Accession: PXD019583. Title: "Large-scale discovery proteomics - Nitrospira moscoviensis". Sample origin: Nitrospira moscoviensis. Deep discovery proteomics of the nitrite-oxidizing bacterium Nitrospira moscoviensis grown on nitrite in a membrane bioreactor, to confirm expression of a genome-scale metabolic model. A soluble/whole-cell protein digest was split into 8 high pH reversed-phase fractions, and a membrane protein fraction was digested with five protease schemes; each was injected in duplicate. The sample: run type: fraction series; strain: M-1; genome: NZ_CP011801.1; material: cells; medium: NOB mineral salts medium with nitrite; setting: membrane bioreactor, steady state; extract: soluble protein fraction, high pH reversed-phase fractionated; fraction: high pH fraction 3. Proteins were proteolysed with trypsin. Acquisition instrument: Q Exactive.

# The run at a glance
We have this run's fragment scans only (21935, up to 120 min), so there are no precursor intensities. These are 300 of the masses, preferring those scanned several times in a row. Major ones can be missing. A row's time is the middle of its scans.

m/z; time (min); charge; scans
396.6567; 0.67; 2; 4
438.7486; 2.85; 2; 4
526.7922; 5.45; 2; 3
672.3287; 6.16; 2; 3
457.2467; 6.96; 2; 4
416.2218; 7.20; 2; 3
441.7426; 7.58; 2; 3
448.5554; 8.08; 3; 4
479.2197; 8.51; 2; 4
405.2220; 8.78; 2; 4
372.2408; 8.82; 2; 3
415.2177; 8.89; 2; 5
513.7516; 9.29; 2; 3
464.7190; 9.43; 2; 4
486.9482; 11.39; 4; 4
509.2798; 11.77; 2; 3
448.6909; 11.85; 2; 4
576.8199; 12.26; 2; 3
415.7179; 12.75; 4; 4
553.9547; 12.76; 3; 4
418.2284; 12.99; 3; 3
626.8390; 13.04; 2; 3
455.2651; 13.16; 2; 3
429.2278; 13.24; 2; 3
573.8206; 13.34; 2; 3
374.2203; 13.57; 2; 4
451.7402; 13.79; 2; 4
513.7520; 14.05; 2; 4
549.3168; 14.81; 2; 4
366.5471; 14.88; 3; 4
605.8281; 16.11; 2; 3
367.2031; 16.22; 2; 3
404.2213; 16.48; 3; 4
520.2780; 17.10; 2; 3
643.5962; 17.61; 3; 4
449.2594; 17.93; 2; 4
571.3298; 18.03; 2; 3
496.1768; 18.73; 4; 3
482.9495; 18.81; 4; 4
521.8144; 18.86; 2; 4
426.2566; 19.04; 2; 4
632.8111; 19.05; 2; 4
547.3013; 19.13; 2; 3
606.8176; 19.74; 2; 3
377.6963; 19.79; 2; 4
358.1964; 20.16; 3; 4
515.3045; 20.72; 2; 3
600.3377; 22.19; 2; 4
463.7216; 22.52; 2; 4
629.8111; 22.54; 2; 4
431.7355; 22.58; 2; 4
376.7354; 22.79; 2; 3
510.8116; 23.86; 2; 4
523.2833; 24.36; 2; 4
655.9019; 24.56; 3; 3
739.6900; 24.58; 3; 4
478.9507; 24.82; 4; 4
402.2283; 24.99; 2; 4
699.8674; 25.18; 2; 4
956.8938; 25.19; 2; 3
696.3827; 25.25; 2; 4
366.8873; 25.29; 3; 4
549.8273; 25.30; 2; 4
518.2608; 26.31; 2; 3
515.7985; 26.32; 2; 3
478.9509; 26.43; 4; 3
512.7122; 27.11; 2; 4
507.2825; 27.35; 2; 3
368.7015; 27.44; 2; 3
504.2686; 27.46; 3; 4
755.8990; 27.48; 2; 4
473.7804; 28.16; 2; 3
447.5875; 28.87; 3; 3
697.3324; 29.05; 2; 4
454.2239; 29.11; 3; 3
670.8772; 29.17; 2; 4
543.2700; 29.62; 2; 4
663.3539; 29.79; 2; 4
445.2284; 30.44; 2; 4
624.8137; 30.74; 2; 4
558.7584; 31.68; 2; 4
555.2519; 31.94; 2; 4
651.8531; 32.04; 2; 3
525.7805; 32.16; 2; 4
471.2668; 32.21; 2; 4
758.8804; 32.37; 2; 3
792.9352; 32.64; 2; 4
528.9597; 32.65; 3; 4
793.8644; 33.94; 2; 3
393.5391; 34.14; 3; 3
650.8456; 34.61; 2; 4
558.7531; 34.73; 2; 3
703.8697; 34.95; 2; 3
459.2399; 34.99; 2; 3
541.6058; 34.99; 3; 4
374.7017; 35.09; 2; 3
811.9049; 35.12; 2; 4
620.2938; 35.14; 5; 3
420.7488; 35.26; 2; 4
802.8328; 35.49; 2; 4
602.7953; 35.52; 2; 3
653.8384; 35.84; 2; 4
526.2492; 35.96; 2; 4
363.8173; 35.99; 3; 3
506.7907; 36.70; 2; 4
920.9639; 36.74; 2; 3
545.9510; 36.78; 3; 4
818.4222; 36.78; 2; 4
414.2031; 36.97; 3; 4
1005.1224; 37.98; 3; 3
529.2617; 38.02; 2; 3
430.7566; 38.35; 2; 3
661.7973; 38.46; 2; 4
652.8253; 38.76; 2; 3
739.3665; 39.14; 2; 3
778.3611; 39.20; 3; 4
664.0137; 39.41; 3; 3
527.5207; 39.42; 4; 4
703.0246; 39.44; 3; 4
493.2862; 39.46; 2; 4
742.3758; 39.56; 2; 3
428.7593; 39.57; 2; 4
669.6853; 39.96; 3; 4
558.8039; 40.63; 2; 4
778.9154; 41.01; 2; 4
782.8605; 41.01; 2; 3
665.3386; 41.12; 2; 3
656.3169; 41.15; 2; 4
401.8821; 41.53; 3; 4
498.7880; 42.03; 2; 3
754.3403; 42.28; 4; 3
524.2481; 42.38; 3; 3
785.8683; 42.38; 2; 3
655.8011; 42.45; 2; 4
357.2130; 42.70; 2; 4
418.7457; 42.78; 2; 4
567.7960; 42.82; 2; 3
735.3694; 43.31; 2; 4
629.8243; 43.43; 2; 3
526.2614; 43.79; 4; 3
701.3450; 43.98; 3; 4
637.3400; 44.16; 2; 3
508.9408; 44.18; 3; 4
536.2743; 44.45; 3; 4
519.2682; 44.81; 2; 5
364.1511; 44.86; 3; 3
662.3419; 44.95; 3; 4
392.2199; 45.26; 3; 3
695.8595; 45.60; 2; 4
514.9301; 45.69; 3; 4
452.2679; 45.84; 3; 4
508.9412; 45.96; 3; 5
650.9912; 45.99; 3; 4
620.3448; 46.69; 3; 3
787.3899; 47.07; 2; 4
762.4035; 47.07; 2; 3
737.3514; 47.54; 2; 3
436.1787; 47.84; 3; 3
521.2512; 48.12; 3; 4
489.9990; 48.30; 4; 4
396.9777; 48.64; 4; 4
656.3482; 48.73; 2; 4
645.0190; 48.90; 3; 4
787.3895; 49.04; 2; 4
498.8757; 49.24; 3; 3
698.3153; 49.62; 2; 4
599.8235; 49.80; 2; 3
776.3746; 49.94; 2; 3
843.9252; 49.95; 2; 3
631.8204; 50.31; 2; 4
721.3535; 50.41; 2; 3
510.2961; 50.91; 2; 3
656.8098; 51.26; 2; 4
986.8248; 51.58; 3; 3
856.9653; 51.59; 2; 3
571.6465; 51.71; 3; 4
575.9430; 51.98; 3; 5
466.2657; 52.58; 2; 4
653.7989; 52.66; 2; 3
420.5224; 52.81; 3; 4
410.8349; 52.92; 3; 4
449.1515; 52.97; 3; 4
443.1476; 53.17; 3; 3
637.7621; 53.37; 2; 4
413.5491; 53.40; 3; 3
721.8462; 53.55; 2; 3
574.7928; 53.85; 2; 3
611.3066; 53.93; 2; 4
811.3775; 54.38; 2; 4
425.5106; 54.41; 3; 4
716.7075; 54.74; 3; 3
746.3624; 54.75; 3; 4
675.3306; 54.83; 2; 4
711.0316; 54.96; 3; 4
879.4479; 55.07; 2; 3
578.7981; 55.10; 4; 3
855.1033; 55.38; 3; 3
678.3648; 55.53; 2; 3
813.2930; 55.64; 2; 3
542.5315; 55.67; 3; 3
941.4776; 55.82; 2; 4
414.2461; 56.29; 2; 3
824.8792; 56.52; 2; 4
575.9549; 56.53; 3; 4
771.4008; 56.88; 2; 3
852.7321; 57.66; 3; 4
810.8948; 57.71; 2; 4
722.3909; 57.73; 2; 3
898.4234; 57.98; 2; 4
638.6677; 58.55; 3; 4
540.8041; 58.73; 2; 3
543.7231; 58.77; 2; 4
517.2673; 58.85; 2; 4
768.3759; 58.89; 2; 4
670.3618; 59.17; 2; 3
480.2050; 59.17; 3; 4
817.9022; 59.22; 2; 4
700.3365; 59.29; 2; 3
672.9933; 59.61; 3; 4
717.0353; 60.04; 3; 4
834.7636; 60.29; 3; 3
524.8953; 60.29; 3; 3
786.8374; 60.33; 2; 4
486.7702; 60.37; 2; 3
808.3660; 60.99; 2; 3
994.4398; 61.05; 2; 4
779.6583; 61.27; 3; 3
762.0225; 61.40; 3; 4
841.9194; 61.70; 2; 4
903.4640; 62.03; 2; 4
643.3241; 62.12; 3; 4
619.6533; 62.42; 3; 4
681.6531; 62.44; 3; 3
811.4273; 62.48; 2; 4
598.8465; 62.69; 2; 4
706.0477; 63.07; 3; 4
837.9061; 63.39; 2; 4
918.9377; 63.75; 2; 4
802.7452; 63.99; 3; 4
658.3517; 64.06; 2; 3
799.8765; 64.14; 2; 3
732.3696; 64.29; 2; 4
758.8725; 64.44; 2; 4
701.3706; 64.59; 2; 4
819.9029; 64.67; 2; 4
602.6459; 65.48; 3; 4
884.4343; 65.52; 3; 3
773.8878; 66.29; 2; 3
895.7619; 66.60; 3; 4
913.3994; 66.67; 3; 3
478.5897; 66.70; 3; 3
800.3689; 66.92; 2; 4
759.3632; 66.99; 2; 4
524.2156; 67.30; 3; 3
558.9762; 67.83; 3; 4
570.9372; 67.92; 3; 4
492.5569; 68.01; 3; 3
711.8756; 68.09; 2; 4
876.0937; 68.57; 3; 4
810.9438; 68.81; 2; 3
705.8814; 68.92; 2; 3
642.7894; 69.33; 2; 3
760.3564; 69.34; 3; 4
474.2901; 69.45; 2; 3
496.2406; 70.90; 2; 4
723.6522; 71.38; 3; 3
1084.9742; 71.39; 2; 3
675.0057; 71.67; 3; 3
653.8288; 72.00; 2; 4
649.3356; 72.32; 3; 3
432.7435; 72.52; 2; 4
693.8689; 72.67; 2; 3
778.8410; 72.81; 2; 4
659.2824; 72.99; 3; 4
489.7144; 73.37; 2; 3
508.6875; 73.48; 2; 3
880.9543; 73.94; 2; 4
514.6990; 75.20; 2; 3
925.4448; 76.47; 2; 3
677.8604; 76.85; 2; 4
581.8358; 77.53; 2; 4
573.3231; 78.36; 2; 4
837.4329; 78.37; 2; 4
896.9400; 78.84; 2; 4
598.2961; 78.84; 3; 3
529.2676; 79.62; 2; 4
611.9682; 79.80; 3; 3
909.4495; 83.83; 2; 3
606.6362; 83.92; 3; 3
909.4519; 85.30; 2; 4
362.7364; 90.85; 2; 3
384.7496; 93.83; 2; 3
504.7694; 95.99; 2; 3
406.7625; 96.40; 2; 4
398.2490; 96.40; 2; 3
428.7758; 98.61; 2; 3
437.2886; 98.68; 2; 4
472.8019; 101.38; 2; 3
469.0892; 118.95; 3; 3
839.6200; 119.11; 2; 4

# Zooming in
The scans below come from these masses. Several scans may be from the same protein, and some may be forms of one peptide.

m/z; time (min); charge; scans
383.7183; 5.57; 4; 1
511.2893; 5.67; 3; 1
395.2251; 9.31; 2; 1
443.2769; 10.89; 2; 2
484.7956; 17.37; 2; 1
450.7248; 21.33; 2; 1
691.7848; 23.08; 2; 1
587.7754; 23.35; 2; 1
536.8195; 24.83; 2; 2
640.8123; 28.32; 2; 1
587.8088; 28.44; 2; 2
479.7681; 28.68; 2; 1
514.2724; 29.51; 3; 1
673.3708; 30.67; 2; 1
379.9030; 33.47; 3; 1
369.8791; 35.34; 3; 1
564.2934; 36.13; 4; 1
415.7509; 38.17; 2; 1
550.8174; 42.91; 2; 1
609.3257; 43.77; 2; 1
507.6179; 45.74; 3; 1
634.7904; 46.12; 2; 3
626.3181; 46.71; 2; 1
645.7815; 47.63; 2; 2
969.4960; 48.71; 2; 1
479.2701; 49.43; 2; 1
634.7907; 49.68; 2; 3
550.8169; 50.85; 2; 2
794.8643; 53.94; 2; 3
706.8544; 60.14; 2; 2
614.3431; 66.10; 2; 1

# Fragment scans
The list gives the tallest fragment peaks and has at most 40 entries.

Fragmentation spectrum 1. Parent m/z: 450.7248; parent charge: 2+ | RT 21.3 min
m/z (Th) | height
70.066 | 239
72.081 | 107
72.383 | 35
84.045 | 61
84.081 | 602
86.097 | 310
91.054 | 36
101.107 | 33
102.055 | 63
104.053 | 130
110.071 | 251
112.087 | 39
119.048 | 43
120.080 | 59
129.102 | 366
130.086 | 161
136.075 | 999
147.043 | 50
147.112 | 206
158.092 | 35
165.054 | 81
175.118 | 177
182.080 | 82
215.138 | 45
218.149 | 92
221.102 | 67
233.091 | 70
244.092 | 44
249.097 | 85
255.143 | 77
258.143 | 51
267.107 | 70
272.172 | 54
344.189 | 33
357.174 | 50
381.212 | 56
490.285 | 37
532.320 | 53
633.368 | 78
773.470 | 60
Suggested sequence: YNELYAK
Reliability: 0.95
Source protein: Ribonuclease (rnhC, A0A0K2G8L7)
Marked peaks: 136.075 -> imm Y; 84.081 -> imm K-NH3; 129.102 -> y1-H2O; 86.097 -> imm L/I; 147.112 -> y1; 130.086 -> y1-NH3; 218.149 -> y2; 102.055 -> imm E; 84.045 -> imm E-H2O; 381.212 -> y3; 357.174 -> int NEL; 101.107 -> imm K

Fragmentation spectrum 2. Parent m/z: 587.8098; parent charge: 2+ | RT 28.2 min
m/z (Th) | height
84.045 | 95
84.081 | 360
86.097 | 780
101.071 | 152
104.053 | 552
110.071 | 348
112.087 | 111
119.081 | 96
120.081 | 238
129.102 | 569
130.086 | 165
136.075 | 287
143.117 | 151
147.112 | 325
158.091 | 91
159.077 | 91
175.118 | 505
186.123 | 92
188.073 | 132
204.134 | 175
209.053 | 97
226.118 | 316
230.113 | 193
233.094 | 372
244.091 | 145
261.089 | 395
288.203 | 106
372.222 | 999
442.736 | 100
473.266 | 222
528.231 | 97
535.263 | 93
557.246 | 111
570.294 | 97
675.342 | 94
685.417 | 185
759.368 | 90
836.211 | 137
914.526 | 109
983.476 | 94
Suggested sequence: METQVLTPQK
Reliability: 0.99
Source protein: DUF262 domain-containing protein (NITMOv2_3340, A0A0K2GFJ8)
Marked peaks: 372.222 -> y3; 86.097 -> imm L/I; 129.102 -> y1-H2O; 104.053 -> imm M; 261.089 -> b2; 233.094 -> a2; 84.081 -> imm K-NH3; 147.112 -> y1; 226.118 -> int PQ; 473.266 -> y4; 230.113 -> int TQ; 685.417 -> y6; 130.086 -> y1-NH3; 101.071 -> imm Q; 914.526 -> y8; 84.045 -> imm E-H2O

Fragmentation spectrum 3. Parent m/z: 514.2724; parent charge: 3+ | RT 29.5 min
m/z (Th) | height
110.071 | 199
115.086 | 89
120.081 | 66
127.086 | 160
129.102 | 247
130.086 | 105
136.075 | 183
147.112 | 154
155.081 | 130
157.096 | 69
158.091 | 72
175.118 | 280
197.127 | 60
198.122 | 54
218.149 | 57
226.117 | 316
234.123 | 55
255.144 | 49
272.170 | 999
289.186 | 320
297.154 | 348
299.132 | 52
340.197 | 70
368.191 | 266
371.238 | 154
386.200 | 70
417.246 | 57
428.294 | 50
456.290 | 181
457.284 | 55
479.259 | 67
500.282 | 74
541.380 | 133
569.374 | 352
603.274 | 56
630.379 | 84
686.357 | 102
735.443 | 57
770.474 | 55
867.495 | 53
Suggested sequence: TRVVIPSNASEDPR
Reliability: 0.90
Source protein: ANTAR domain-containing protein (NITMOv2_1249, A0A0K2GAP7)
Marked peaks: 272.170 -> y2; 569.374 -> b5; 175.118 -> y1; 456.290 -> b4; 541.380 -> a5; 158.091 -> y1-NH3; 340.197 -> b3-NH3; 735.443 -> b7-H2O; 603.274 -> y5; 867.495 -> b8; 299.132 -> int PSN; 428.294 -> a4; 255.144 -> y2-NH3

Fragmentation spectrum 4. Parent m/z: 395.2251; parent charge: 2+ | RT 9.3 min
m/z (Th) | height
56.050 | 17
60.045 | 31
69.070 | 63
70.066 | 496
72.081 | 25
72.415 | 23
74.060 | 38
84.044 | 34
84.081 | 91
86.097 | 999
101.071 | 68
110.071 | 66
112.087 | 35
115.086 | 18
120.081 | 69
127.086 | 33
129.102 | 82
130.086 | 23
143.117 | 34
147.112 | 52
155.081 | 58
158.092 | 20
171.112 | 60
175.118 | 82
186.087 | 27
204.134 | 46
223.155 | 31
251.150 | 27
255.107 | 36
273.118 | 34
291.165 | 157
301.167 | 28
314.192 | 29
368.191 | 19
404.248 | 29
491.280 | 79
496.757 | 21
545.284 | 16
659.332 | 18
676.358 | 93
Suggested sequence: IGQSISGK
Reliability: 0.99
Source protein: ANTAR domain-containing protein (NITMOv2_1249, A0A0K2GAP7)
Marked peaks: 86.097 -> imm L/I; 291.165 -> y3; 676.358 -> y7; 84.081 -> imm K-NH3; 129.102 -> y1-H2O; 491.280 -> y5; 101.071 -> imm Q; 171.112 -> b2; 147.112 -> y1; 204.134 -> y2; 255.107 -> int GQS-H2O; 84.044 -> imm Q-NH3; 143.117 -> a2; 273.118 -> int GQS; 60.045 -> imm S; 404.248 -> y4; 301.167 -> y6-H2O++; 186.087 -> int GQ; 130.086 -> y1-NH3; 158.092 -> int GQ-CO; 368.191 -> b4-H2O; 659.332 -> y7-NH3

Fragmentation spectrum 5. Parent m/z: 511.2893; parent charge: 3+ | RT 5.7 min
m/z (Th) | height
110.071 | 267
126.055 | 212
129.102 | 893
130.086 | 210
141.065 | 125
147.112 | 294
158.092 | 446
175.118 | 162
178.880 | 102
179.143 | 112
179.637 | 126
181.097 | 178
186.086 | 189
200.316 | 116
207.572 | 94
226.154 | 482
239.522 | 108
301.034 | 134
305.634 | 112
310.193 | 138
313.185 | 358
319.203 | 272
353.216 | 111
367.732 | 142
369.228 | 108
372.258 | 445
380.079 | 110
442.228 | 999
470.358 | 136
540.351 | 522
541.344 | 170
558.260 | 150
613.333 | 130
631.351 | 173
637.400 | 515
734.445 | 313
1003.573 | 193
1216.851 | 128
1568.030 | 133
Suggested sequence: NANTKPTAPPPAPKK
Reliability: 0.90
Source protein: Uncharacterized protein (NITMOv2_1068, A0A0K2G9G8)
Marked peaks: 129.102 -> y1-H2O; 540.351 -> y5; 637.400 -> y6; 158.092 -> a2; 372.258 -> y3; 734.445 -> y7; 147.112 -> y1; 319.203 -> y6++; 130.086 -> y1-NH3; 186.086 -> b2; 367.732 -> y7++

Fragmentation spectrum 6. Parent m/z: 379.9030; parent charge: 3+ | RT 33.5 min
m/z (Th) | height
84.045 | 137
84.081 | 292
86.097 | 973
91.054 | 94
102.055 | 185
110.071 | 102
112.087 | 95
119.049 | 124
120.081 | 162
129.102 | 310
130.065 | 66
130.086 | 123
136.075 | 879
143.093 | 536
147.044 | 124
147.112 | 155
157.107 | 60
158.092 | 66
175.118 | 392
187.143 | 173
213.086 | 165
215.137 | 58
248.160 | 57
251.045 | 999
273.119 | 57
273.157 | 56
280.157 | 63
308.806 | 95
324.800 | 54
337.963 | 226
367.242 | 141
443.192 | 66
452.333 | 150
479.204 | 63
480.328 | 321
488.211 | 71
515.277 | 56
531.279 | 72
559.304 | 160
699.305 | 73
Suggested sequence: RPIIVPDVTK
Reliability: 0.99
Source protein: ANTAR domain-containing protein (NITMOv2_1249, A0A0K2GAP7)
Marked peaks: 86.097 -> imm L/I; 175.118 -> b3-H2O++; 480.328 -> b4; 129.102 -> y1-H2O; 84.081 -> imm K-NH3; 559.304 -> y5; 147.112 -> y1; 452.333 -> a4; 367.242 -> b3; 130.086 -> y1-NH3; 112.087 -> imm R-NH3; 280.157 -> y5++; 248.160 -> y2

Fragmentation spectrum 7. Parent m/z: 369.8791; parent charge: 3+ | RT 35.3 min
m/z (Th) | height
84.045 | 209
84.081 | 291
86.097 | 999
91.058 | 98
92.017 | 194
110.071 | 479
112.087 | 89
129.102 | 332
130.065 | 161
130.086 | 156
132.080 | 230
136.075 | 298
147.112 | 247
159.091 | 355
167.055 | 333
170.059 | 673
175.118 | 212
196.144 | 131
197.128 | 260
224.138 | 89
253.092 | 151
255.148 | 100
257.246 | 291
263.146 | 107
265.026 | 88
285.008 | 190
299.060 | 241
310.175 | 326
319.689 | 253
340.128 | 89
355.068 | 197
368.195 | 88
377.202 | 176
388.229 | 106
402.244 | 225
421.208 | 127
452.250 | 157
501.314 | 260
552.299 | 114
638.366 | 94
Suggested sequence: QLIDHVNRL
Reliability: 0.99
Source protein: AMP nucleosidase (NITMOv2_4287, A0A0K2GIH1)
Marked peaks: 86.097 -> imm L/I; 110.071 -> imm H; 501.314 -> y4; 319.689 -> y5++; 402.244 -> y3; 84.045 -> imm Q-NH3; 377.202 -> y6++; 452.250 -> b4-H2O; 638.366 -> y5; 224.138 -> b2-H2O; 112.087 -> imm R-NH3; 368.195 -> y6-H2O++

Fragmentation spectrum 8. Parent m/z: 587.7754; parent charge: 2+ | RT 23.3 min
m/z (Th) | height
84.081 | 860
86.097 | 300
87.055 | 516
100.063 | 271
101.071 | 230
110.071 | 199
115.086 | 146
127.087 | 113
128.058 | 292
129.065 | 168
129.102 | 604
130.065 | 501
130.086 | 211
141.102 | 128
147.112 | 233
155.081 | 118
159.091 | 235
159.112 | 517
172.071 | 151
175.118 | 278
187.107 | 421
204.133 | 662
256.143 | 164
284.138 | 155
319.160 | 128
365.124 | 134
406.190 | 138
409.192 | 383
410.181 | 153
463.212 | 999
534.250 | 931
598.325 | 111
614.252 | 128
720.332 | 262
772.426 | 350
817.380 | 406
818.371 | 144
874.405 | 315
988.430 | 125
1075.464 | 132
Suggested sequence: VSNGPWAGSDGK
Reliability: 0.99
Source protein: DUF262 domain-containing protein (NITMOv2_3340, A0A0K2GFJ8)
Marked peaks: 463.212 -> y5; 534.250 -> y6; 84.081 -> imm K-NH3; 204.133 -> y2; 129.102 -> y1-H2O; 159.112 -> a2; 87.055 -> imm N; 187.107 -> b2; 817.380 -> y8; 409.192 -> y8++; 874.405 -> y9; 720.332 -> y7; 159.091 -> imm W; 147.112 -> y1; 101.071 -> int AG-CO; 130.086 -> y1-NH3; 129.065 -> int AG; 256.143 -> int PW-CO; 284.138 -> int PW; 172.071 -> int NG; 406.190 -> y4; 1075.464 -> y11; 614.252 -> int PWAGSD; 319.160 -> y3; 988.430 -> y10; 155.081 -> int GP; 127.087 -> int GP-CO

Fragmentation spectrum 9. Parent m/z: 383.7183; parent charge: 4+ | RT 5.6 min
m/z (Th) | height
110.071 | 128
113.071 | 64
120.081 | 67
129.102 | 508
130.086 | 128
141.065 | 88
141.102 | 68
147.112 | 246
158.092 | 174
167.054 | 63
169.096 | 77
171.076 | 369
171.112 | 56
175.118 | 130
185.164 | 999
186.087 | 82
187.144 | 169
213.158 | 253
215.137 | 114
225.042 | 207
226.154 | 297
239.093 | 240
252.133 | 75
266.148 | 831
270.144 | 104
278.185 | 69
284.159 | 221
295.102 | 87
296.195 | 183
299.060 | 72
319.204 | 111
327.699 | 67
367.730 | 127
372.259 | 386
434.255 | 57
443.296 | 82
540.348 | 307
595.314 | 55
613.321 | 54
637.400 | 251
Same neutral mass as scan 5, in a different charge state and at about the same time. Shared peaks include that scan's b2, y1, y3, y5, y6, y6++ and y7++.
Suggested sequence: NANTKPTAPPPAPKK
Reliability: 0.99
Source protein: Uncharacterized protein (NITMOv2_1068, A0A0K2G9G8)
Marked peaks: 266.148 -> int APP; 129.102 -> y1-H2O; 372.259 -> y3; 540.348 -> y5; 637.400 -> y6; 147.112 -> y1; 158.092 -> a2; 130.086 -> y1-NH3; 367.730 -> y7++; 319.204 -> y6++; 270.144 -> int PTA; 186.087 -> b2; 443.296 -> y4; 252.133 -> int PTA-H2O

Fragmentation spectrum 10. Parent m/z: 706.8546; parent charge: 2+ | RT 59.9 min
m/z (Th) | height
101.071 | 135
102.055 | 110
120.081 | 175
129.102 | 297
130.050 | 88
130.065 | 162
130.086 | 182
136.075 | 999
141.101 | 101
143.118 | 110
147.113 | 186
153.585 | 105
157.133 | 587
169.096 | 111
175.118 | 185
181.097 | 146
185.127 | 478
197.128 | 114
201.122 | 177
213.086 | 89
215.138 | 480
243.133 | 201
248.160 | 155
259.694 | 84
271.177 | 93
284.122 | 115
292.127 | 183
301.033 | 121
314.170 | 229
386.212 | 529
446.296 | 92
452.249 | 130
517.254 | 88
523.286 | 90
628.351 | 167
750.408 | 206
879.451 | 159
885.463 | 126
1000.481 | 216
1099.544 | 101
Suggested sequence: ELYQEGGLAGFTK
Reliability: 0.99
Source protein: Methyltransferase type 11 domain-containing protein (NITMOv2_3496, A0A0K2GG07)
Marked peaks: 136.075 -> imm Y; 157.133 -> int LA-CO; 215.138 -> a2; 185.127 -> int LA; 129.102 -> y1-H2O; 750.408 -> y8; 243.133 -> b2; 147.113 -> y1; 292.127 -> int YQ; 130.086 -> y1-NH3; 120.081 -> imm F; 879.451 -> y9; 248.160 -> y2; 101.071 -> imm Q; 452.249 -> y4; 102.055 -> a1; 523.286 -> y5

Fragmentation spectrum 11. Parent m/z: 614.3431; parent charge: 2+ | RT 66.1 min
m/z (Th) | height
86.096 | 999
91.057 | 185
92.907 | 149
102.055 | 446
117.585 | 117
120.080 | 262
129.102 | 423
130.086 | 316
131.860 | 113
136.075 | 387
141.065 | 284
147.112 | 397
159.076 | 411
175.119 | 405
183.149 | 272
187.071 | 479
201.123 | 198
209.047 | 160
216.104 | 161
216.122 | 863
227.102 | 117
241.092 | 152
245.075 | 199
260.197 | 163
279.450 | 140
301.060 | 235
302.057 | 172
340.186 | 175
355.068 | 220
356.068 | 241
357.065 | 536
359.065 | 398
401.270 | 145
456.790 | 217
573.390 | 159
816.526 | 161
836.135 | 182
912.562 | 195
Suggested sequence: ADEPLETVLLK
Reliability: 0.99
Source protein: Uncharacterized protein (NITMOv2_0793, A0A0K2G8E1)
Marked peaks: 86.096 -> imm L/I; 187.071 -> b2; 102.055 -> imm E; 129.102 -> y1-H2O; 159.076 -> a2; 147.112 -> y1; 130.086 -> y1-NH3; 456.790 -> y8++; 912.562 -> y8; 340.186 -> int EPL; 260.197 -> y2; 573.390 -> y5

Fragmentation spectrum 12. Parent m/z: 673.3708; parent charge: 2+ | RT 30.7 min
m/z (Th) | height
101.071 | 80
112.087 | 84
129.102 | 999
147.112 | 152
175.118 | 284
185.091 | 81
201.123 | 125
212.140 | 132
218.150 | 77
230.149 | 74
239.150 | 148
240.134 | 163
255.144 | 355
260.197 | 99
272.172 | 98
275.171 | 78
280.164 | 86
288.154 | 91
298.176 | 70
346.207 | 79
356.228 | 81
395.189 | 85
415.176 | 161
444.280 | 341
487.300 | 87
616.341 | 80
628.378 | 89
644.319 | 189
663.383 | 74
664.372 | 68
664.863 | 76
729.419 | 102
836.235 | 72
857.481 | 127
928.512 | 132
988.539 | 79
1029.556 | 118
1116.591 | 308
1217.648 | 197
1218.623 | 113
Suggested sequence: KTSTAQLEQALR
Reliability: 0.99
Source protein: ANTAR domain-containing protein (NITMOv2_1249, A0A0K2GAP7)
Marked peaks: 1116.591 -> y10; 175.118 -> y1; 1217.648 -> y11; 212.140 -> b2-H2O; 928.512 -> y8; 857.481 -> y7; 1029.556 -> y9; 729.419 -> y6; 487.300 -> y4; 112.087 -> imm R-NH3; 616.341 -> y5; 101.071 -> imm Q; 664.863 -> precursor-NH3++; 230.149 -> b2; 664.372 -> precursor-H2O++

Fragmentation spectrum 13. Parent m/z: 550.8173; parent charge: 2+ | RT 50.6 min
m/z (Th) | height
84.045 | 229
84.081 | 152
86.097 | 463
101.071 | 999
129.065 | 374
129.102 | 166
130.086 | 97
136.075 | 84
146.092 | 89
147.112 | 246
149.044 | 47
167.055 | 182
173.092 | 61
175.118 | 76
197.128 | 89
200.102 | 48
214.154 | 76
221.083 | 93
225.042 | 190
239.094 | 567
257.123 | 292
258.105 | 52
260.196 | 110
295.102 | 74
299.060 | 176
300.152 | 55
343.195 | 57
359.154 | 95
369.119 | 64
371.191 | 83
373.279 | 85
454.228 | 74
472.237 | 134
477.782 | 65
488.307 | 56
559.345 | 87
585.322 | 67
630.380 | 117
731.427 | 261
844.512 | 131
Suggested sequence: GAQLTAADLIK
Reliability: 0.99
Source protein: DUF262 domain-containing protein (NITMOv2_3340, A0A0K2GFJ8)
Marked peaks: 101.071 -> a2; 86.097 -> imm L/I; 129.065 -> b2; 257.123 -> b3; 731.427 -> y7; 147.112 -> y1; 84.045 -> imm Q-NH3; 129.102 -> y1-H2O; 84.081 -> imm K-NH3; 844.512 -> y8; 630.380 -> y6; 260.196 -> y2; 130.086 -> y1-NH3; 359.154 -> int TAAD; 559.345 -> y5; 373.279 -> y3; 371.191 -> int AADL; 454.228 -> b5-NH3; 477.782 -> y9-H2O++; 173.092 -> int TA; 343.195 -> int QLT; 488.307 -> y4; 300.152 -> int ADL; 200.102 -> int AQ

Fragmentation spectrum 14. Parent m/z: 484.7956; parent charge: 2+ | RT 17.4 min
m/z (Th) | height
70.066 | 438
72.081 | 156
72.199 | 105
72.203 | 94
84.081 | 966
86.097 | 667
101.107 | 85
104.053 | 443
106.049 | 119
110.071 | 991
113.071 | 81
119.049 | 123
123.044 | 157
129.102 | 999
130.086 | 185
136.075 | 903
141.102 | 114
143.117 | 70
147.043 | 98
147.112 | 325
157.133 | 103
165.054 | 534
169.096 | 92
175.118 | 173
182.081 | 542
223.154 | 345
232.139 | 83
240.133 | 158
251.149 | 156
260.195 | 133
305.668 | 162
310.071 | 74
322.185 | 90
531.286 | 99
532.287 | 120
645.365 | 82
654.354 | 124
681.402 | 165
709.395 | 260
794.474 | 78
Suggested sequence: GLRGEPVIK
Reliability: 0.90
Source protein: Polymerase nucleotidyl transferase domain-containing protein (NITMOv2_0578, A0A0K2G834)
Marked peaks: 129.102 -> y1-H2O; 84.081 -> imm K-NH3; 86.097 -> imm L/I; 70.066 -> imm P; 147.112 -> y1; 709.395 -> b7; 130.086 -> y1-NH3; 681.402 -> a7; 305.668 -> b6++; 72.081 -> imm V; 260.195 -> y2; 101.107 -> imm K; 143.117 -> a2

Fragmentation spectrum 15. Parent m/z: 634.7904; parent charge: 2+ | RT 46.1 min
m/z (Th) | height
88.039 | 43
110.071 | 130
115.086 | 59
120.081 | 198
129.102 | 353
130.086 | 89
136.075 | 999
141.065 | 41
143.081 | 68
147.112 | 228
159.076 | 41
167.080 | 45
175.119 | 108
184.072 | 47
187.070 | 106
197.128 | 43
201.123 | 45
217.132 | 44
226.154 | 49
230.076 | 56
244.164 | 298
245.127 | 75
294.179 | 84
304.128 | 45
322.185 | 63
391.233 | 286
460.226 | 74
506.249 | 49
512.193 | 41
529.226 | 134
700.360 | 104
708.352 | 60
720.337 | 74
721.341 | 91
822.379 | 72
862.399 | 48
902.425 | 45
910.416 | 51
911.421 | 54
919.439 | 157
Suggested sequence: ADYPNTTDPFK
Reliability: 0.99
Source protein: Cyanate hydratase (cynS, A0A0K2GAS4)
Marked peaks: 136.075 -> imm Y; 129.102 -> y1-H2O; 391.233 -> y3; 147.112 -> y1; 120.081 -> imm F; 919.439 -> y8; 529.226 -> int PNTTD; 187.070 -> b2; 130.086 -> y1-NH3; 294.179 -> y2; 245.127 -> int PF; 460.226 -> y8++; 708.352 -> y6; 902.425 -> y8-NH3; 217.132 -> int PF-CO; 88.039 -> imm D; 159.076 -> a2

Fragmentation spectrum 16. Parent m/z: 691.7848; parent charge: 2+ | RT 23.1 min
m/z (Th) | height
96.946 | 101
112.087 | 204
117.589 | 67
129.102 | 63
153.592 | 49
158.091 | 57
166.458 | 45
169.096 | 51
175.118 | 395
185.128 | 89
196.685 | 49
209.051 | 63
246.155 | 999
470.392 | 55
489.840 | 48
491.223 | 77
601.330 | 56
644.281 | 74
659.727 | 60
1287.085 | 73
Suggested sequence: unidentified

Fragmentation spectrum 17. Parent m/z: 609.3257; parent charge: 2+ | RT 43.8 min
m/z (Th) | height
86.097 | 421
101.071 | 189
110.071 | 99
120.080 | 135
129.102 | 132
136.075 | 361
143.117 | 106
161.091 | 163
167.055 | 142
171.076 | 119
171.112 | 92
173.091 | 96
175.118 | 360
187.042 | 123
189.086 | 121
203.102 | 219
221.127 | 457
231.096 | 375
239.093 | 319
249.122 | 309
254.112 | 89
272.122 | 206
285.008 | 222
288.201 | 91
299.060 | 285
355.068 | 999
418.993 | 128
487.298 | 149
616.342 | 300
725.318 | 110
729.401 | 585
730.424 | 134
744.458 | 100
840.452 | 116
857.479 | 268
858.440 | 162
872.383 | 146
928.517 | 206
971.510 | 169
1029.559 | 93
Compared with scan 12, this peptide measures about 128.09 Da lighter. Recurring here: scan 12's y1, y4, y5, y7, y8 and y9.
Suggested sequence: TSTAQLEQALR
Reliability: 0.99
Source protein: ANTAR domain-containing protein (NITMOv2_1249, A0A0K2GAP7)
Marked peaks: 86.097 -> imm L/I; 175.118 -> y1; 616.342 -> y5; 857.479 -> y7; 272.122 -> b3-H2O; 928.517 -> y8; 101.071 -> imm Q; 161.091 -> a2; 487.298 -> y4; 189.086 -> b2; 171.076 -> b2-H2O; 840.452 -> y7-NH3; 1029.559 -> y9; 288.201 -> y2

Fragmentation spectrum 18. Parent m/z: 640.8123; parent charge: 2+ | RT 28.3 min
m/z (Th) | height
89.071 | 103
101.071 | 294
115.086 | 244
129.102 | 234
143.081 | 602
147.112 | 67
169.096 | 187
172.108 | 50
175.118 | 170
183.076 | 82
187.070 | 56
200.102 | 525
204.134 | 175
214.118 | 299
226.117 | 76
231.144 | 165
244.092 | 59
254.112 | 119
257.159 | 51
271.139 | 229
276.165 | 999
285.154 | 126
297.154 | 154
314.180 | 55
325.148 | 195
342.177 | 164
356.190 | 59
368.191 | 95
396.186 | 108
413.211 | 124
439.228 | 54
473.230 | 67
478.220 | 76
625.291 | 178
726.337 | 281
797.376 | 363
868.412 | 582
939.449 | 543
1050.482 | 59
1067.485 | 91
Suggested sequence: AAAQAAATFSDTR
Reliability: 0.99
Source protein: SnoaL-like domain-containing protein (NITMOv2_4337, A0A0K2GIC2)
Marked peaks: 276.165 -> y2; 143.081 -> b2; 868.412 -> y8; 939.449 -> y9; 200.102 -> int AQ; 797.376 -> y7; 214.118 -> b3; 101.071 -> imm Q; 726.337 -> y6; 115.086 -> a2; 271.139 -> int AAQ; 325.148 -> b4-NH3; 625.291 -> y5; 175.118 -> y1; 342.177 -> b4; 413.211 -> b5; 396.186 -> b5-NH3; 478.220 -> y4; 1050.482 -> y10-NH3; 314.180 -> a4; 172.108 -> int AQ-CO

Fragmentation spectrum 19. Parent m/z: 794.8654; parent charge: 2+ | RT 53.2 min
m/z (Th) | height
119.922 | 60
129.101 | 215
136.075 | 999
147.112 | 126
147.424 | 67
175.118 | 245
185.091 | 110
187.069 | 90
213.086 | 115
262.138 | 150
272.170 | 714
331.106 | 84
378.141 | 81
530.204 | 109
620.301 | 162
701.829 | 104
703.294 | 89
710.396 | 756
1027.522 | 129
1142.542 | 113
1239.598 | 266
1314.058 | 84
Compared with scan 15, the neutral mass is about 320.15 Da heavier. Shared peaks include scan 15's b2. Shifted by that mass, divided by the ion's charge: scan 15's y8 to 1239.598 (y10 here), y8++ to 620.301 (y10++ here).
Suggested sequence: ADYPN[+0.9840]TTDPFKYR
Reliability: 0.99
Source protein: Cyanate hydratase (cynS, A0A0K2GAS4)
Marked peaks: 136.075 -> imm Y; 710.396 -> y5; 1239.598 -> y10; 175.118 -> y1; 620.301 -> y10++; 1027.522 -> y8; 213.086 -> int PN[+0.9840]; 1142.542 -> y9; 185.091 -> int PN[+0.9840]-CO; 530.204 -> int PN[+0.9840]TTD; 701.829 -> y11++; 187.069 -> b2

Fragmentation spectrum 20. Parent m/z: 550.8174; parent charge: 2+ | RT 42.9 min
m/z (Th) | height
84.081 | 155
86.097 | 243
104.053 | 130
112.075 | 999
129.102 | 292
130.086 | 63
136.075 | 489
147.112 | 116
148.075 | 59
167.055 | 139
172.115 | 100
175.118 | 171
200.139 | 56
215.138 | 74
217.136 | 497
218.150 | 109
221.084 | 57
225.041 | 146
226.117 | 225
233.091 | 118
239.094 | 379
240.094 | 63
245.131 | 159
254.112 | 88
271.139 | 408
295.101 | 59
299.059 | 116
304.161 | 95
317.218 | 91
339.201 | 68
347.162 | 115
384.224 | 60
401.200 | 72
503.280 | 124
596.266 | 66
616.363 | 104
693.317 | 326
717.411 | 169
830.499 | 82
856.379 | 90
Suggested sequence: K[+27.9949]NITIADVAK
Reliability: 0.90
Source protein: Cyanate hydratase (cynS, A0A0K2GAS4)
Marked peaks: 271.139 -> b2; 129.102 -> a1; 86.097 -> imm L/I; 717.411 -> y7; 84.081 -> imm K-NH3; 503.280 -> y5; 147.112 -> y1; 218.150 -> y2; 616.363 -> y6; 317.218 -> y3; 254.112 -> b2-NH3; 830.499 -> y8; 401.200 -> int TIAD; 130.086 -> y1-NH3; 384.224 -> b3; 200.139 -> y2-H2O

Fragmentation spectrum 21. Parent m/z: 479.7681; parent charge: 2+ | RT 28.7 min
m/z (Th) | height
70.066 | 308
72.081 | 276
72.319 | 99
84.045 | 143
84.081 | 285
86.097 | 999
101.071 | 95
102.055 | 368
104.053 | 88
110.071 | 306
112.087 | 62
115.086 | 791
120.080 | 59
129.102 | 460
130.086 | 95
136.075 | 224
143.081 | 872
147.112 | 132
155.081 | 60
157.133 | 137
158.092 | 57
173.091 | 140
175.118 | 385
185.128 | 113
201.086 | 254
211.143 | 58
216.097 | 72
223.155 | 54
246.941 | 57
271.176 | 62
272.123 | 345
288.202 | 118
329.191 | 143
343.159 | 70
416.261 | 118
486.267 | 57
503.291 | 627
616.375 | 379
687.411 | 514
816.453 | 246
Suggested sequence: AAEALSQLR
Reliability: 0.99
Source protein: Uncharacterized protein (NITMOv2_0793, A0A0K2G8E1)
Marked peaks: 86.097 -> imm L/I; 143.081 -> b2; 115.086 -> a2; 503.291 -> y4; 687.411 -> y6; 175.118 -> y1; 616.375 -> y5; 102.055 -> imm E; 272.123 -> b3; 201.086 -> int AE; 816.453 -> y7; 84.045 -> imm E-H2O; 173.091 -> int AE-CO; 157.133 -> int AL-CO; 416.261 -> y3; 288.202 -> y2; 185.128 -> int AL; 101.071 -> imm Q; 216.097 -> int SQ; 343.159 -> b4; 271.176 -> y2-NH3; 112.087 -> imm R-NH3; 486.267 -> y4-NH3; 158.092 -> y1-NH3

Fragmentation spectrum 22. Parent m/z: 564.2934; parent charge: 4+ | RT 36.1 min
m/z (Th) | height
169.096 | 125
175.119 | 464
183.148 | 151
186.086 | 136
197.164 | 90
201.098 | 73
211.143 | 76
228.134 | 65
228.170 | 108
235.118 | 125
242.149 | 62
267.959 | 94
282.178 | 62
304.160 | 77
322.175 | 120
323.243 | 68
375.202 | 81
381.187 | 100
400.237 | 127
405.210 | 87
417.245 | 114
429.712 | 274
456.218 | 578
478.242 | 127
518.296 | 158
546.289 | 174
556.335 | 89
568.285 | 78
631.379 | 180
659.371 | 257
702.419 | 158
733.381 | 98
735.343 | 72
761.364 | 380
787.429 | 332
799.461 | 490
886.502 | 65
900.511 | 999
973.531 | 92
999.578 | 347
Suggested sequence: SPRDPHAPPPTQSSPALLTER
Reliability: 0.99
Source protein: Uncharacterized protein (NITMOv2_1058, A0A0K2G9F8)
Marked peaks: 456.218 -> b4; 799.461 -> y7; 175.119 -> y1; 761.364 -> b7; 429.712 -> b8++; 631.379 -> y5; 518.296 -> y4; 702.419 -> y6; 478.242 -> b9++; 400.237 -> y7++; 235.118 -> int PH; 169.096 -> int AP; 381.187 -> b7++; 973.531 -> y9; 405.210 -> y3; 568.285 -> b11-H2O++; 304.160 -> y2; 886.502 -> y8
Further peaks fit a co-eluting peptide: KVLQLEIER (2+, m/z 564.34): 228.170 -> b2; 417.245 -> y3; 546.289 -> y4; 659.371 -> y5; 787.429 -> y6; 900.511 -> y7; 999.578 -> y8

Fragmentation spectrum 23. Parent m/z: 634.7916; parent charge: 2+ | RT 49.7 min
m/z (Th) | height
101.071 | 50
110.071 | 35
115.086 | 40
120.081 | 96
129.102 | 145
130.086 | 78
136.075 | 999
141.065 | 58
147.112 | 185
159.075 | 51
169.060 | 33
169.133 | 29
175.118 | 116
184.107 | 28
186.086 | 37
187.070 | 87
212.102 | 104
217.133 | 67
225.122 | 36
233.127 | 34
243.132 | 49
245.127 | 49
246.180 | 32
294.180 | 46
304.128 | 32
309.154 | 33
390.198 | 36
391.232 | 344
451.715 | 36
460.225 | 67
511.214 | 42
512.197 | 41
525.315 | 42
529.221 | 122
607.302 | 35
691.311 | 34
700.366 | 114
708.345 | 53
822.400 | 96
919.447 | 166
Same precursor as scan 15, but 4 min later. The peaks in common include scan 15's b2, y1, y2, y3, y6, y8 and y8++.
Suggested sequence: ADYPNTTDPFK
Reliability: 0.99
Source protein: Cyanate hydratase (cynS, A0A0K2GAS4)
Marked peaks: 136.075 -> imm Y; 391.232 -> y3; 147.112 -> y1; 919.447 -> y8; 129.102 -> y1-H2O; 529.221 -> int PNTTD; 212.102 -> int PN; 120.081 -> imm F; 822.400 -> y7; 187.070 -> b2; 130.086 -> y1-NH3; 217.133 -> int PF-CO; 460.225 -> y8++; 708.345 -> y6; 159.075 -> a2; 245.127 -> int PF; 294.180 -> y2; 451.715 -> y8-NH3++; 607.302 -> y5; 169.060 -> b2-H2O; 184.107 -> int PN-CO

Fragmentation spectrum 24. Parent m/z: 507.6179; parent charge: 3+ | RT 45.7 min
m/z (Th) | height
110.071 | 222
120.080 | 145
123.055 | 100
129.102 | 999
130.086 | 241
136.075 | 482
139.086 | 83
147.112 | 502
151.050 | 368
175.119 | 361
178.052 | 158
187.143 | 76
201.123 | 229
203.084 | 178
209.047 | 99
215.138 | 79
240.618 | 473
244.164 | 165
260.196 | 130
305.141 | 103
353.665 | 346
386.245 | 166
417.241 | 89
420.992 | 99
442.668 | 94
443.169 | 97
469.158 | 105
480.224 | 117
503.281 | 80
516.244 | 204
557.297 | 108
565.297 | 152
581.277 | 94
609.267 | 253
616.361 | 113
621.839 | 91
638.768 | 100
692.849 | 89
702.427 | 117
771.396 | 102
Compared with scan 11, this peptide measures about 293.16 Da heavier. The peaks in common include scan 11's y1 and y2. Shifted by that mass: scan 11's b2 to 480.224 (b4 here).
Suggested sequence: HRADEPLETVLLK
Reliability: 0.99
Source protein: Uncharacterized protein (NITMOv2_0793, A0A0K2G8E1)
Marked peaks: 129.102 -> y1-H2O; 147.112 -> y1; 240.618 -> b4++; 353.665 -> b6++; 609.267 -> b5; 130.086 -> y1-NH3; 110.071 -> imm H; 516.244 -> b9-H2O++; 260.196 -> y2; 702.427 -> y6; 480.224 -> b4; 305.141 -> b5++; 581.277 -> a5; 187.143 -> y3++

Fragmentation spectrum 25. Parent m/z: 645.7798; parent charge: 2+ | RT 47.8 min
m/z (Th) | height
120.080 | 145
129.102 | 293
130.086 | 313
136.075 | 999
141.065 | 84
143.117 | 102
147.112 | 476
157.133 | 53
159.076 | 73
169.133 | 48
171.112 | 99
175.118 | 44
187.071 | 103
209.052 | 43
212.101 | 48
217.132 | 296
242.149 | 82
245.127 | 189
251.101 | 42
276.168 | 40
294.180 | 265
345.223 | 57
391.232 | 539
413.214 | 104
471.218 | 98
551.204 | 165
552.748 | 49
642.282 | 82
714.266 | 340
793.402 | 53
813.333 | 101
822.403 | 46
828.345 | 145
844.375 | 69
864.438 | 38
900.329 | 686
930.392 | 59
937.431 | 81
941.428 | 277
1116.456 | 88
Relative to scan 23, this peptide measures about 21.98 Da heavier. The peaks in common include that scan's b2, y1, y2 and y3. Shifted by that mass, divided by the ion's charge: that scan's y7 to 844.375, y8 to 941.428, y8++ to 471.218.
Suggested sequence: ADYPNTTDPFK and a sodium ion in place of a proton (+21.982 Da), position not fixed by the fragments
Reliability: 0.90
Source protein: Cyanate hydratase (cynS, A0A0K2GAS4)
Marked peaks: 136.075 -> imm Y; 900.329 -> b8; 391.232 -> y3; 147.112 -> y1; 130.086 -> y1-NH3; 217.132 -> int PF-CO; 129.102 -> y1-H2O; 941.428 -> y8; 294.180 -> y2; 245.127 -> int PF; 551.204 -> int PNTTD[+21.9819]; 120.080 -> imm F; 187.071 -> b2; 471.218 -> y8++; 159.076 -> a2; 844.375 -> y7; 552.748 -> y9++; 212.101 -> int PN; 276.168 -> y2-H2O

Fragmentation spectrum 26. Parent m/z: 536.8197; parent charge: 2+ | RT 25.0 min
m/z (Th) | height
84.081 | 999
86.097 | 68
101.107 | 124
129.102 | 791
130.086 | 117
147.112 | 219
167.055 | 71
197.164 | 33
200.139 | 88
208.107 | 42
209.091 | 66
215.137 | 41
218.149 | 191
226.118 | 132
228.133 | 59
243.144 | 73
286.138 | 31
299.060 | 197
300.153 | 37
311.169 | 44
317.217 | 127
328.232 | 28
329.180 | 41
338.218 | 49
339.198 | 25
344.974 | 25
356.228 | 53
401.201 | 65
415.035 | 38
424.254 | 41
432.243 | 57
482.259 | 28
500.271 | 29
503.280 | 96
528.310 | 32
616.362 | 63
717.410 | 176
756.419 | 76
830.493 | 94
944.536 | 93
Relative to scan 20, the neutral mass is about 28.00 Da lighter. Shared peaks include scan 20's y1, y2, y3, y5, y6, y7 and y8. Moved by the same mass: that scan's b2 to 243.144, b3 to 356.228.
Suggested sequence: KNITIADVAK
Reliability: 0.99
Source protein: Cyanate hydratase (cynS, A0A0K2GAS4)
Marked peaks: 84.081 -> imm K-NH3; 129.102 -> y1-H2O; 147.112 -> y1; 218.149 -> y2; 717.410 -> y7; 226.118 -> b2-NH3; 317.217 -> y3; 101.107 -> a1; 130.086 -> y1-NH3; 503.280 -> y5; 830.493 -> y8; 944.536 -> y9; 200.139 -> y2-H2O; 756.419 -> b7; 243.144 -> b2; 86.097 -> imm L/I; 401.201 -> int TIAD; 616.362 -> y6; 228.133 -> int NI; 432.243 -> y4; 356.228 -> b3; 338.218 -> b3-H2O; 311.169 -> int NIT-H2O; 329.180 -> int NIT; 215.137 -> int IT; 300.153 -> int IAD; 528.310 -> precursor-NH3++; 286.138 -> int ADV; 328.232 -> a3; 339.198 -> b3-NH3

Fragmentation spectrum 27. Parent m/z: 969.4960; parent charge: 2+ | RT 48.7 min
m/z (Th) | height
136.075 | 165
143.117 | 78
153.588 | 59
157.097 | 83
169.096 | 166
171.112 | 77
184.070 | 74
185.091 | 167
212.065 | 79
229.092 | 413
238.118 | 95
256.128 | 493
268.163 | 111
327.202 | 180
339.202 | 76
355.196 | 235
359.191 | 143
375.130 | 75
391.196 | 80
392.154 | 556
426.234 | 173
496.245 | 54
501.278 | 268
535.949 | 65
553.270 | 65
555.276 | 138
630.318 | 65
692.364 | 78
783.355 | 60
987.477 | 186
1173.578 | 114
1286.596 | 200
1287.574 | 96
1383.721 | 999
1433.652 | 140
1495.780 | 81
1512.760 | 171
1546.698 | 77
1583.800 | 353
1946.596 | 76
Suggested sequence: SPAVAEPLSVTQQEPAASR
Reliability: 0.99
Source protein: Uncharacterized protein (NITMOv2_1058, A0A0K2G9F8)
Marked peaks: 1383.721 -> y13; 256.128 -> b3; 1583.800 -> y15; 501.278 -> y5; 355.196 -> b4; 987.477 -> y9; 327.202 -> a4; 426.234 -> b5; 1512.760 -> y14; 185.091 -> b2; 169.096 -> int PA; 555.276 -> b6; 1173.578 -> y11; 268.163 -> int PAV; 238.118 -> b3-H2O; 157.097 -> a2; 692.364 -> y13++; 143.117 -> int AV-CO; 171.112 -> int AV; 339.202 -> int PAVA; 630.318 -> y6

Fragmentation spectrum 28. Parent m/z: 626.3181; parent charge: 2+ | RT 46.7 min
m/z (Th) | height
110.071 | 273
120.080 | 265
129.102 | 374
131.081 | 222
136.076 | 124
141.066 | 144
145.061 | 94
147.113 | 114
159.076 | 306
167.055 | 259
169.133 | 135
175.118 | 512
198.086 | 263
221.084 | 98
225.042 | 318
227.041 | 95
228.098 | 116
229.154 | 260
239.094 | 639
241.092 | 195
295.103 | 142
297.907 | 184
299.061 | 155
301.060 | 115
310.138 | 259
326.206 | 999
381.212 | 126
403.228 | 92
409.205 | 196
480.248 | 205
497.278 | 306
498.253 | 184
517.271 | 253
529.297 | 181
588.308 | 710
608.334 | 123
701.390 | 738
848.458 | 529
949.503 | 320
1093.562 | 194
Suggested sequence: ASGSTFLANVER
Reliability: 0.99
Source protein: Polymerase nucleotidyl transferase domain-containing protein (NITMOv2_0578, A0A0K2G834)
Marked peaks: 701.390 -> y6; 588.308 -> y5; 848.458 -> y7; 175.118 -> y1; 949.503 -> y8; 159.076 -> b2; 120.080 -> imm F; 198.086 -> b3-H2O; 517.271 -> y4; 131.081 -> a2; 1093.562 -> y10; 141.066 -> b2-H2O; 145.061 -> int SG; 403.228 -> y3

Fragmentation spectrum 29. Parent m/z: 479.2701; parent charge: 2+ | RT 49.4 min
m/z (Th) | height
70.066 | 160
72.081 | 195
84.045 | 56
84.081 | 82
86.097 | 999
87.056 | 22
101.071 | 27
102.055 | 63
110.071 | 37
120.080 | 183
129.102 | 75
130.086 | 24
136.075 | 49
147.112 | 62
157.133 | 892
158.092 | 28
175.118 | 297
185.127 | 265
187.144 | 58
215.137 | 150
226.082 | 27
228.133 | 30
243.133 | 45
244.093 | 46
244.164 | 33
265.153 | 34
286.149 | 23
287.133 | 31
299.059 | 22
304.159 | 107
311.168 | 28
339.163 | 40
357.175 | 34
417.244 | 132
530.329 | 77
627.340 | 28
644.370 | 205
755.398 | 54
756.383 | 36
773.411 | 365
Suggested sequence: ALENLLER
Reliability: 0.99
Source protein: Ribonuclease (rnhC, A0A0K2G8L7)
Marked peaks: 86.097 -> imm L/I; 157.133 -> a2; 773.411 -> y6; 175.118 -> y1; 185.127 -> b2; 644.370 -> y5; 215.137 -> int LE-CO; 417.244 -> y3; 304.159 -> y2; 530.329 -> y4; 102.055 -> imm E; 84.045 -> imm E-H2O; 755.398 -> y6-H2O; 244.093 -> int EN; 243.133 -> int LE; 339.163 -> int LEN-H2O; 756.383 -> y6-NH3; 357.175 -> int LEN; 287.133 -> y2-NH3; 228.133 -> int NL; 158.092 -> y1-NH3; 627.340 -> y5-NH3; 226.082 -> int EN-H2O; 286.149 -> y2-H2O; 87.056 -> imm N

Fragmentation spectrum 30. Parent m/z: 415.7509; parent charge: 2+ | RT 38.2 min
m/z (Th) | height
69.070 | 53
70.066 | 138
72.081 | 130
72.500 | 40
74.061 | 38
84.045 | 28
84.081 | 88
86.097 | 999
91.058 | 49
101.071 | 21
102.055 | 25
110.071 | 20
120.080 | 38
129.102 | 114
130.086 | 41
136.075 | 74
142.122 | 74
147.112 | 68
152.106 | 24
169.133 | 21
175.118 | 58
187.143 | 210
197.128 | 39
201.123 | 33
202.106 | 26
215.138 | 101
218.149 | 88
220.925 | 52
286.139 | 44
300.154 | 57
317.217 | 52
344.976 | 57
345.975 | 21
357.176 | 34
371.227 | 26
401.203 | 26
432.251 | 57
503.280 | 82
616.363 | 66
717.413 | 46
Against scan 26, this peptide measures about 242.14 Da lighter. Shared peaks include scan 26's y1, y2, y3, y5, y6 and y7.
Suggested sequence: ITIADVAK
Reliability: 0.99
Source protein: Cyanate hydratase (cynS, A0A0K2GAS4)
Marked peaks: 86.097 -> imm L/I; 187.143 -> a2; 72.081 -> imm V; 129.102 -> y1-H2O; 215.138 -> b2; 218.149 -> y2; 84.081 -> imm K-NH3; 503.280 -> y5; 147.112 -> y1; 616.363 -> y6; 300.154 -> int IAD; 317.217 -> y3; 717.413 -> y7; 286.139 -> int ADV; 130.086 -> y1-NH3; 197.128 -> b2-H2O; 74.061 -> imm T; 357.176 -> int ADVA; 201.123 -> y2-NH3; 401.203 -> int TIAD

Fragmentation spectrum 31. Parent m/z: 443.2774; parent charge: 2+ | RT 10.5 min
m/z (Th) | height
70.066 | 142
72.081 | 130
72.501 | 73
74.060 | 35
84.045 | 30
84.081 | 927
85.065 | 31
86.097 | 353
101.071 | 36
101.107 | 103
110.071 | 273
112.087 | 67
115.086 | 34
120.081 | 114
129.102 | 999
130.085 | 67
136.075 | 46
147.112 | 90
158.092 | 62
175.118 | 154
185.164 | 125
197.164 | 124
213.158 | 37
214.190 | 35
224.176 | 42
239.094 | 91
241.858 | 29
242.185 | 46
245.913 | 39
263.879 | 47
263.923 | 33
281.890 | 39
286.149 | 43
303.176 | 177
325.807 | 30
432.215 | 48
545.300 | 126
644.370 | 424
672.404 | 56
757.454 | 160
Suggested sequence: KIVLEQR
Reliability: 0.99
Source protein: Ribonuclease (rnhC, A0A0K2G8L7)
Marked peaks: 84.081 -> imm K-NH3; 644.370 -> y5; 86.097 -> imm L/I; 303.176 -> y2; 757.454 -> y6; 175.118 -> y1; 72.081 -> imm V; 545.300 -> y4; 101.107 -> a1; 112.087 -> imm R-NH3; 158.092 -> y1-NH3; 432.215 -> y3; 242.185 -> b2; 286.149 -> y2-NH3; 224.176 -> b2-H2O; 101.071 -> imm Q; 214.190 -> a2; 84.045 -> imm E-H2O

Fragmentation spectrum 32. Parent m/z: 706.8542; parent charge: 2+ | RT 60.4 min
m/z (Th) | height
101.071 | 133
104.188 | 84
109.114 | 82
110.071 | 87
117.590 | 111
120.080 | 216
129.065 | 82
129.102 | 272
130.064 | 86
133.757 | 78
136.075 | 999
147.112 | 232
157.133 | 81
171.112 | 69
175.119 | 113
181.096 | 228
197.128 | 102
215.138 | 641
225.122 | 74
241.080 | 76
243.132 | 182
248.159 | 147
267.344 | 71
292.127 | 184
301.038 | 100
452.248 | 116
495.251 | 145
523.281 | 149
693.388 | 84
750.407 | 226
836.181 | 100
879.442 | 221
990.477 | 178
The same precursor as scan 10 and at about the same time. The peaks in common include that scan's b2, y1, y2, y4, y5, y8 and y9.
Suggested sequence: ELYQEGGLAGFTK
Reliability: 0.99
Source protein: Methyltransferase type 11 domain-containing protein (NITMOv2_3496, A0A0K2GG07)
Marked peaks: 136.075 -> imm Y; 215.138 -> a2; 129.102 -> y1-H2O; 147.112 -> y1; 750.407 -> y8; 879.442 -> y9; 120.080 -> imm F; 292.127 -> int YQ; 243.132 -> b2; 990.477 -> y10-NH3; 523.281 -> y5; 248.159 -> y2; 495.251 -> y10-H2O++; 101.071 -> imm Q; 452.248 -> y4; 693.388 -> y7; 129.065 -> int AG; 225.122 -> b2-H2O; 171.112 -> int GL

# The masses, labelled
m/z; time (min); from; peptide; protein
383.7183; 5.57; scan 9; NANTKPTAPPPAPKK; Uncharacterized protein (A0A0K2G9G8)
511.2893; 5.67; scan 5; NANTKPTAPPPAPKK; Uncharacterized protein (A0A0K2G9G8)
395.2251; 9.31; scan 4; IGQSISGK; ANTAR domain-containing protein (A0A0K2GAP7)
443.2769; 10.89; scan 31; KIVLEQR; rnhC
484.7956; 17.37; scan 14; GLRGEPVIK; Polymerase nucleotidyl transferase domain-containing protein (A0A0K2G834)
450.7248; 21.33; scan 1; YNELYAK; rnhC
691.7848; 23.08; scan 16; unassigned; -
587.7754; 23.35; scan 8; VSNGPWAGSDGK; DUF262 domain-containing protein (A0A0K2GFJ8)
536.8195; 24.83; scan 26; KNITIADVAK; cynS
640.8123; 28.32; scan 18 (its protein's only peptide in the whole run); AAAQAAATFSDTR; SnoaL-like domain-containing protein (A0A0K2GIC2) (rests on one peptide)
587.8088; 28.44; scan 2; METQVLTPQK; DUF262 domain-containing protein (A0A0K2GFJ8)
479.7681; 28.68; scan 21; AAEALSQLR; Uncharacterized protein (A0A0K2G8E1)
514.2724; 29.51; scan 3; TRVVIPSNASEDPR; ANTAR domain-containing protein (A0A0K2GAP7)
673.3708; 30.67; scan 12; KTSTAQLEQALR; ANTAR domain-containing protein (A0A0K2GAP7)
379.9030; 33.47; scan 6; RPIIVPDVTK; ANTAR domain-containing protein (A0A0K2GAP7)
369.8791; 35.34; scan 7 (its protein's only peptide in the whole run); QLIDHVNRL; AMP nucleosidase (A0A0K2GIH1) (rests on one peptide)
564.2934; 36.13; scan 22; SPRDPHAPPPTQSSPALLTER; Uncharacterized protein (A0A0K2G9F8)
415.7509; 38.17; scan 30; ITIADVAK; cynS
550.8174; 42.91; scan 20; K[+27.9949]NITIADVAK; cynS
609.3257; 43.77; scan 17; TSTAQLEQALR; ANTAR domain-containing protein (A0A0K2GAP7)
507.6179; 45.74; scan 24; HRADEPLETVLLK; Uncharacterized protein (A0A0K2G8E1)
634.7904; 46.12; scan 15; ADYPNTTDPFK; cynS
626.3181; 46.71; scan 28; ASGSTFLANVER; Polymerase nucleotidyl transferase domain-containing protein (A0A0K2G834)
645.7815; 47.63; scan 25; ADYPNTTDPFK with a sodium ion in place of a proton (+21.982 Da) (unlocalised); cynS
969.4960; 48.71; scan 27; SPAVAEPLSVTQQEPAASR; Uncharacterized protein (A0A0K2G9F8)
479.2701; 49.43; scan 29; ALENLLER; rnhC
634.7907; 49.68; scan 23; ADYPNTTDPFK; cynS
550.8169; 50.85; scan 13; GAQLTAADLIK; DUF262 domain-containing protein (A0A0K2GFJ8)
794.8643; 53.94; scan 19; ADYPN[+0.9840]TTDPFKYR; cynS
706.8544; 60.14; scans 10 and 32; ELYQEGGLAGFTK; Methyltransferase type 11 domain-containing protein (A0A0K2GG07)
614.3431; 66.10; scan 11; ADEPLETVLLK; Uncharacterized protein (A0A0K2G8E1)

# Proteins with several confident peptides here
- Scans 1, 29 and 31: 3 peptides of Ribonuclease (rnhC, A0A0K2G8L7). These scans cover residues 75-81, 96-103 and 131-137 of its 217 residues.
- Scans 2, 8 and 13: 3 peptides of DUF262 domain-containing protein (NITMOv2_3340, A0A0K2GFJ8). These scans cover residues 1-10, 229-239 and 549-560 of its 731 residues.
- Scans 3, 4, 6, 12 and 17: 5 peptides of ANTAR domain-containing protein (NITMOv2_1249, A0A0K2GAP7). These scans cover residues 5-16, 103-116, 259-266 and 272-281 of its 420 residues.
- Scans 11, 21 and 24: 3 peptides of Uncharacterized protein (NITMOv2_0793, A0A0K2G8E1). These scans cover residues 254-262 and 299-311 of its 414 residues.
- Scans 14 and 28: 2 peptides of Polymerase nucleotidyl transferase domain-containing protein (NITMOv2_0578, A0A0K2G834). These scans cover residues 4-12 and 93-104 of its 109 residues.
- Scans 15, 19, 20, 23, 25, 26 and 30: 4 peptides of Cyanate hydratase (cynS, A0A0K2GAS4). These scans cover residues 17-26 and 74-86 of its 146 residues.
- Scans 22 and 27: 2 peptides of Uncharacterized protein (NITMOv2_1058, A0A0K2G9F8). These scans cover residues 262-280 and 422-442 of its 479 residues.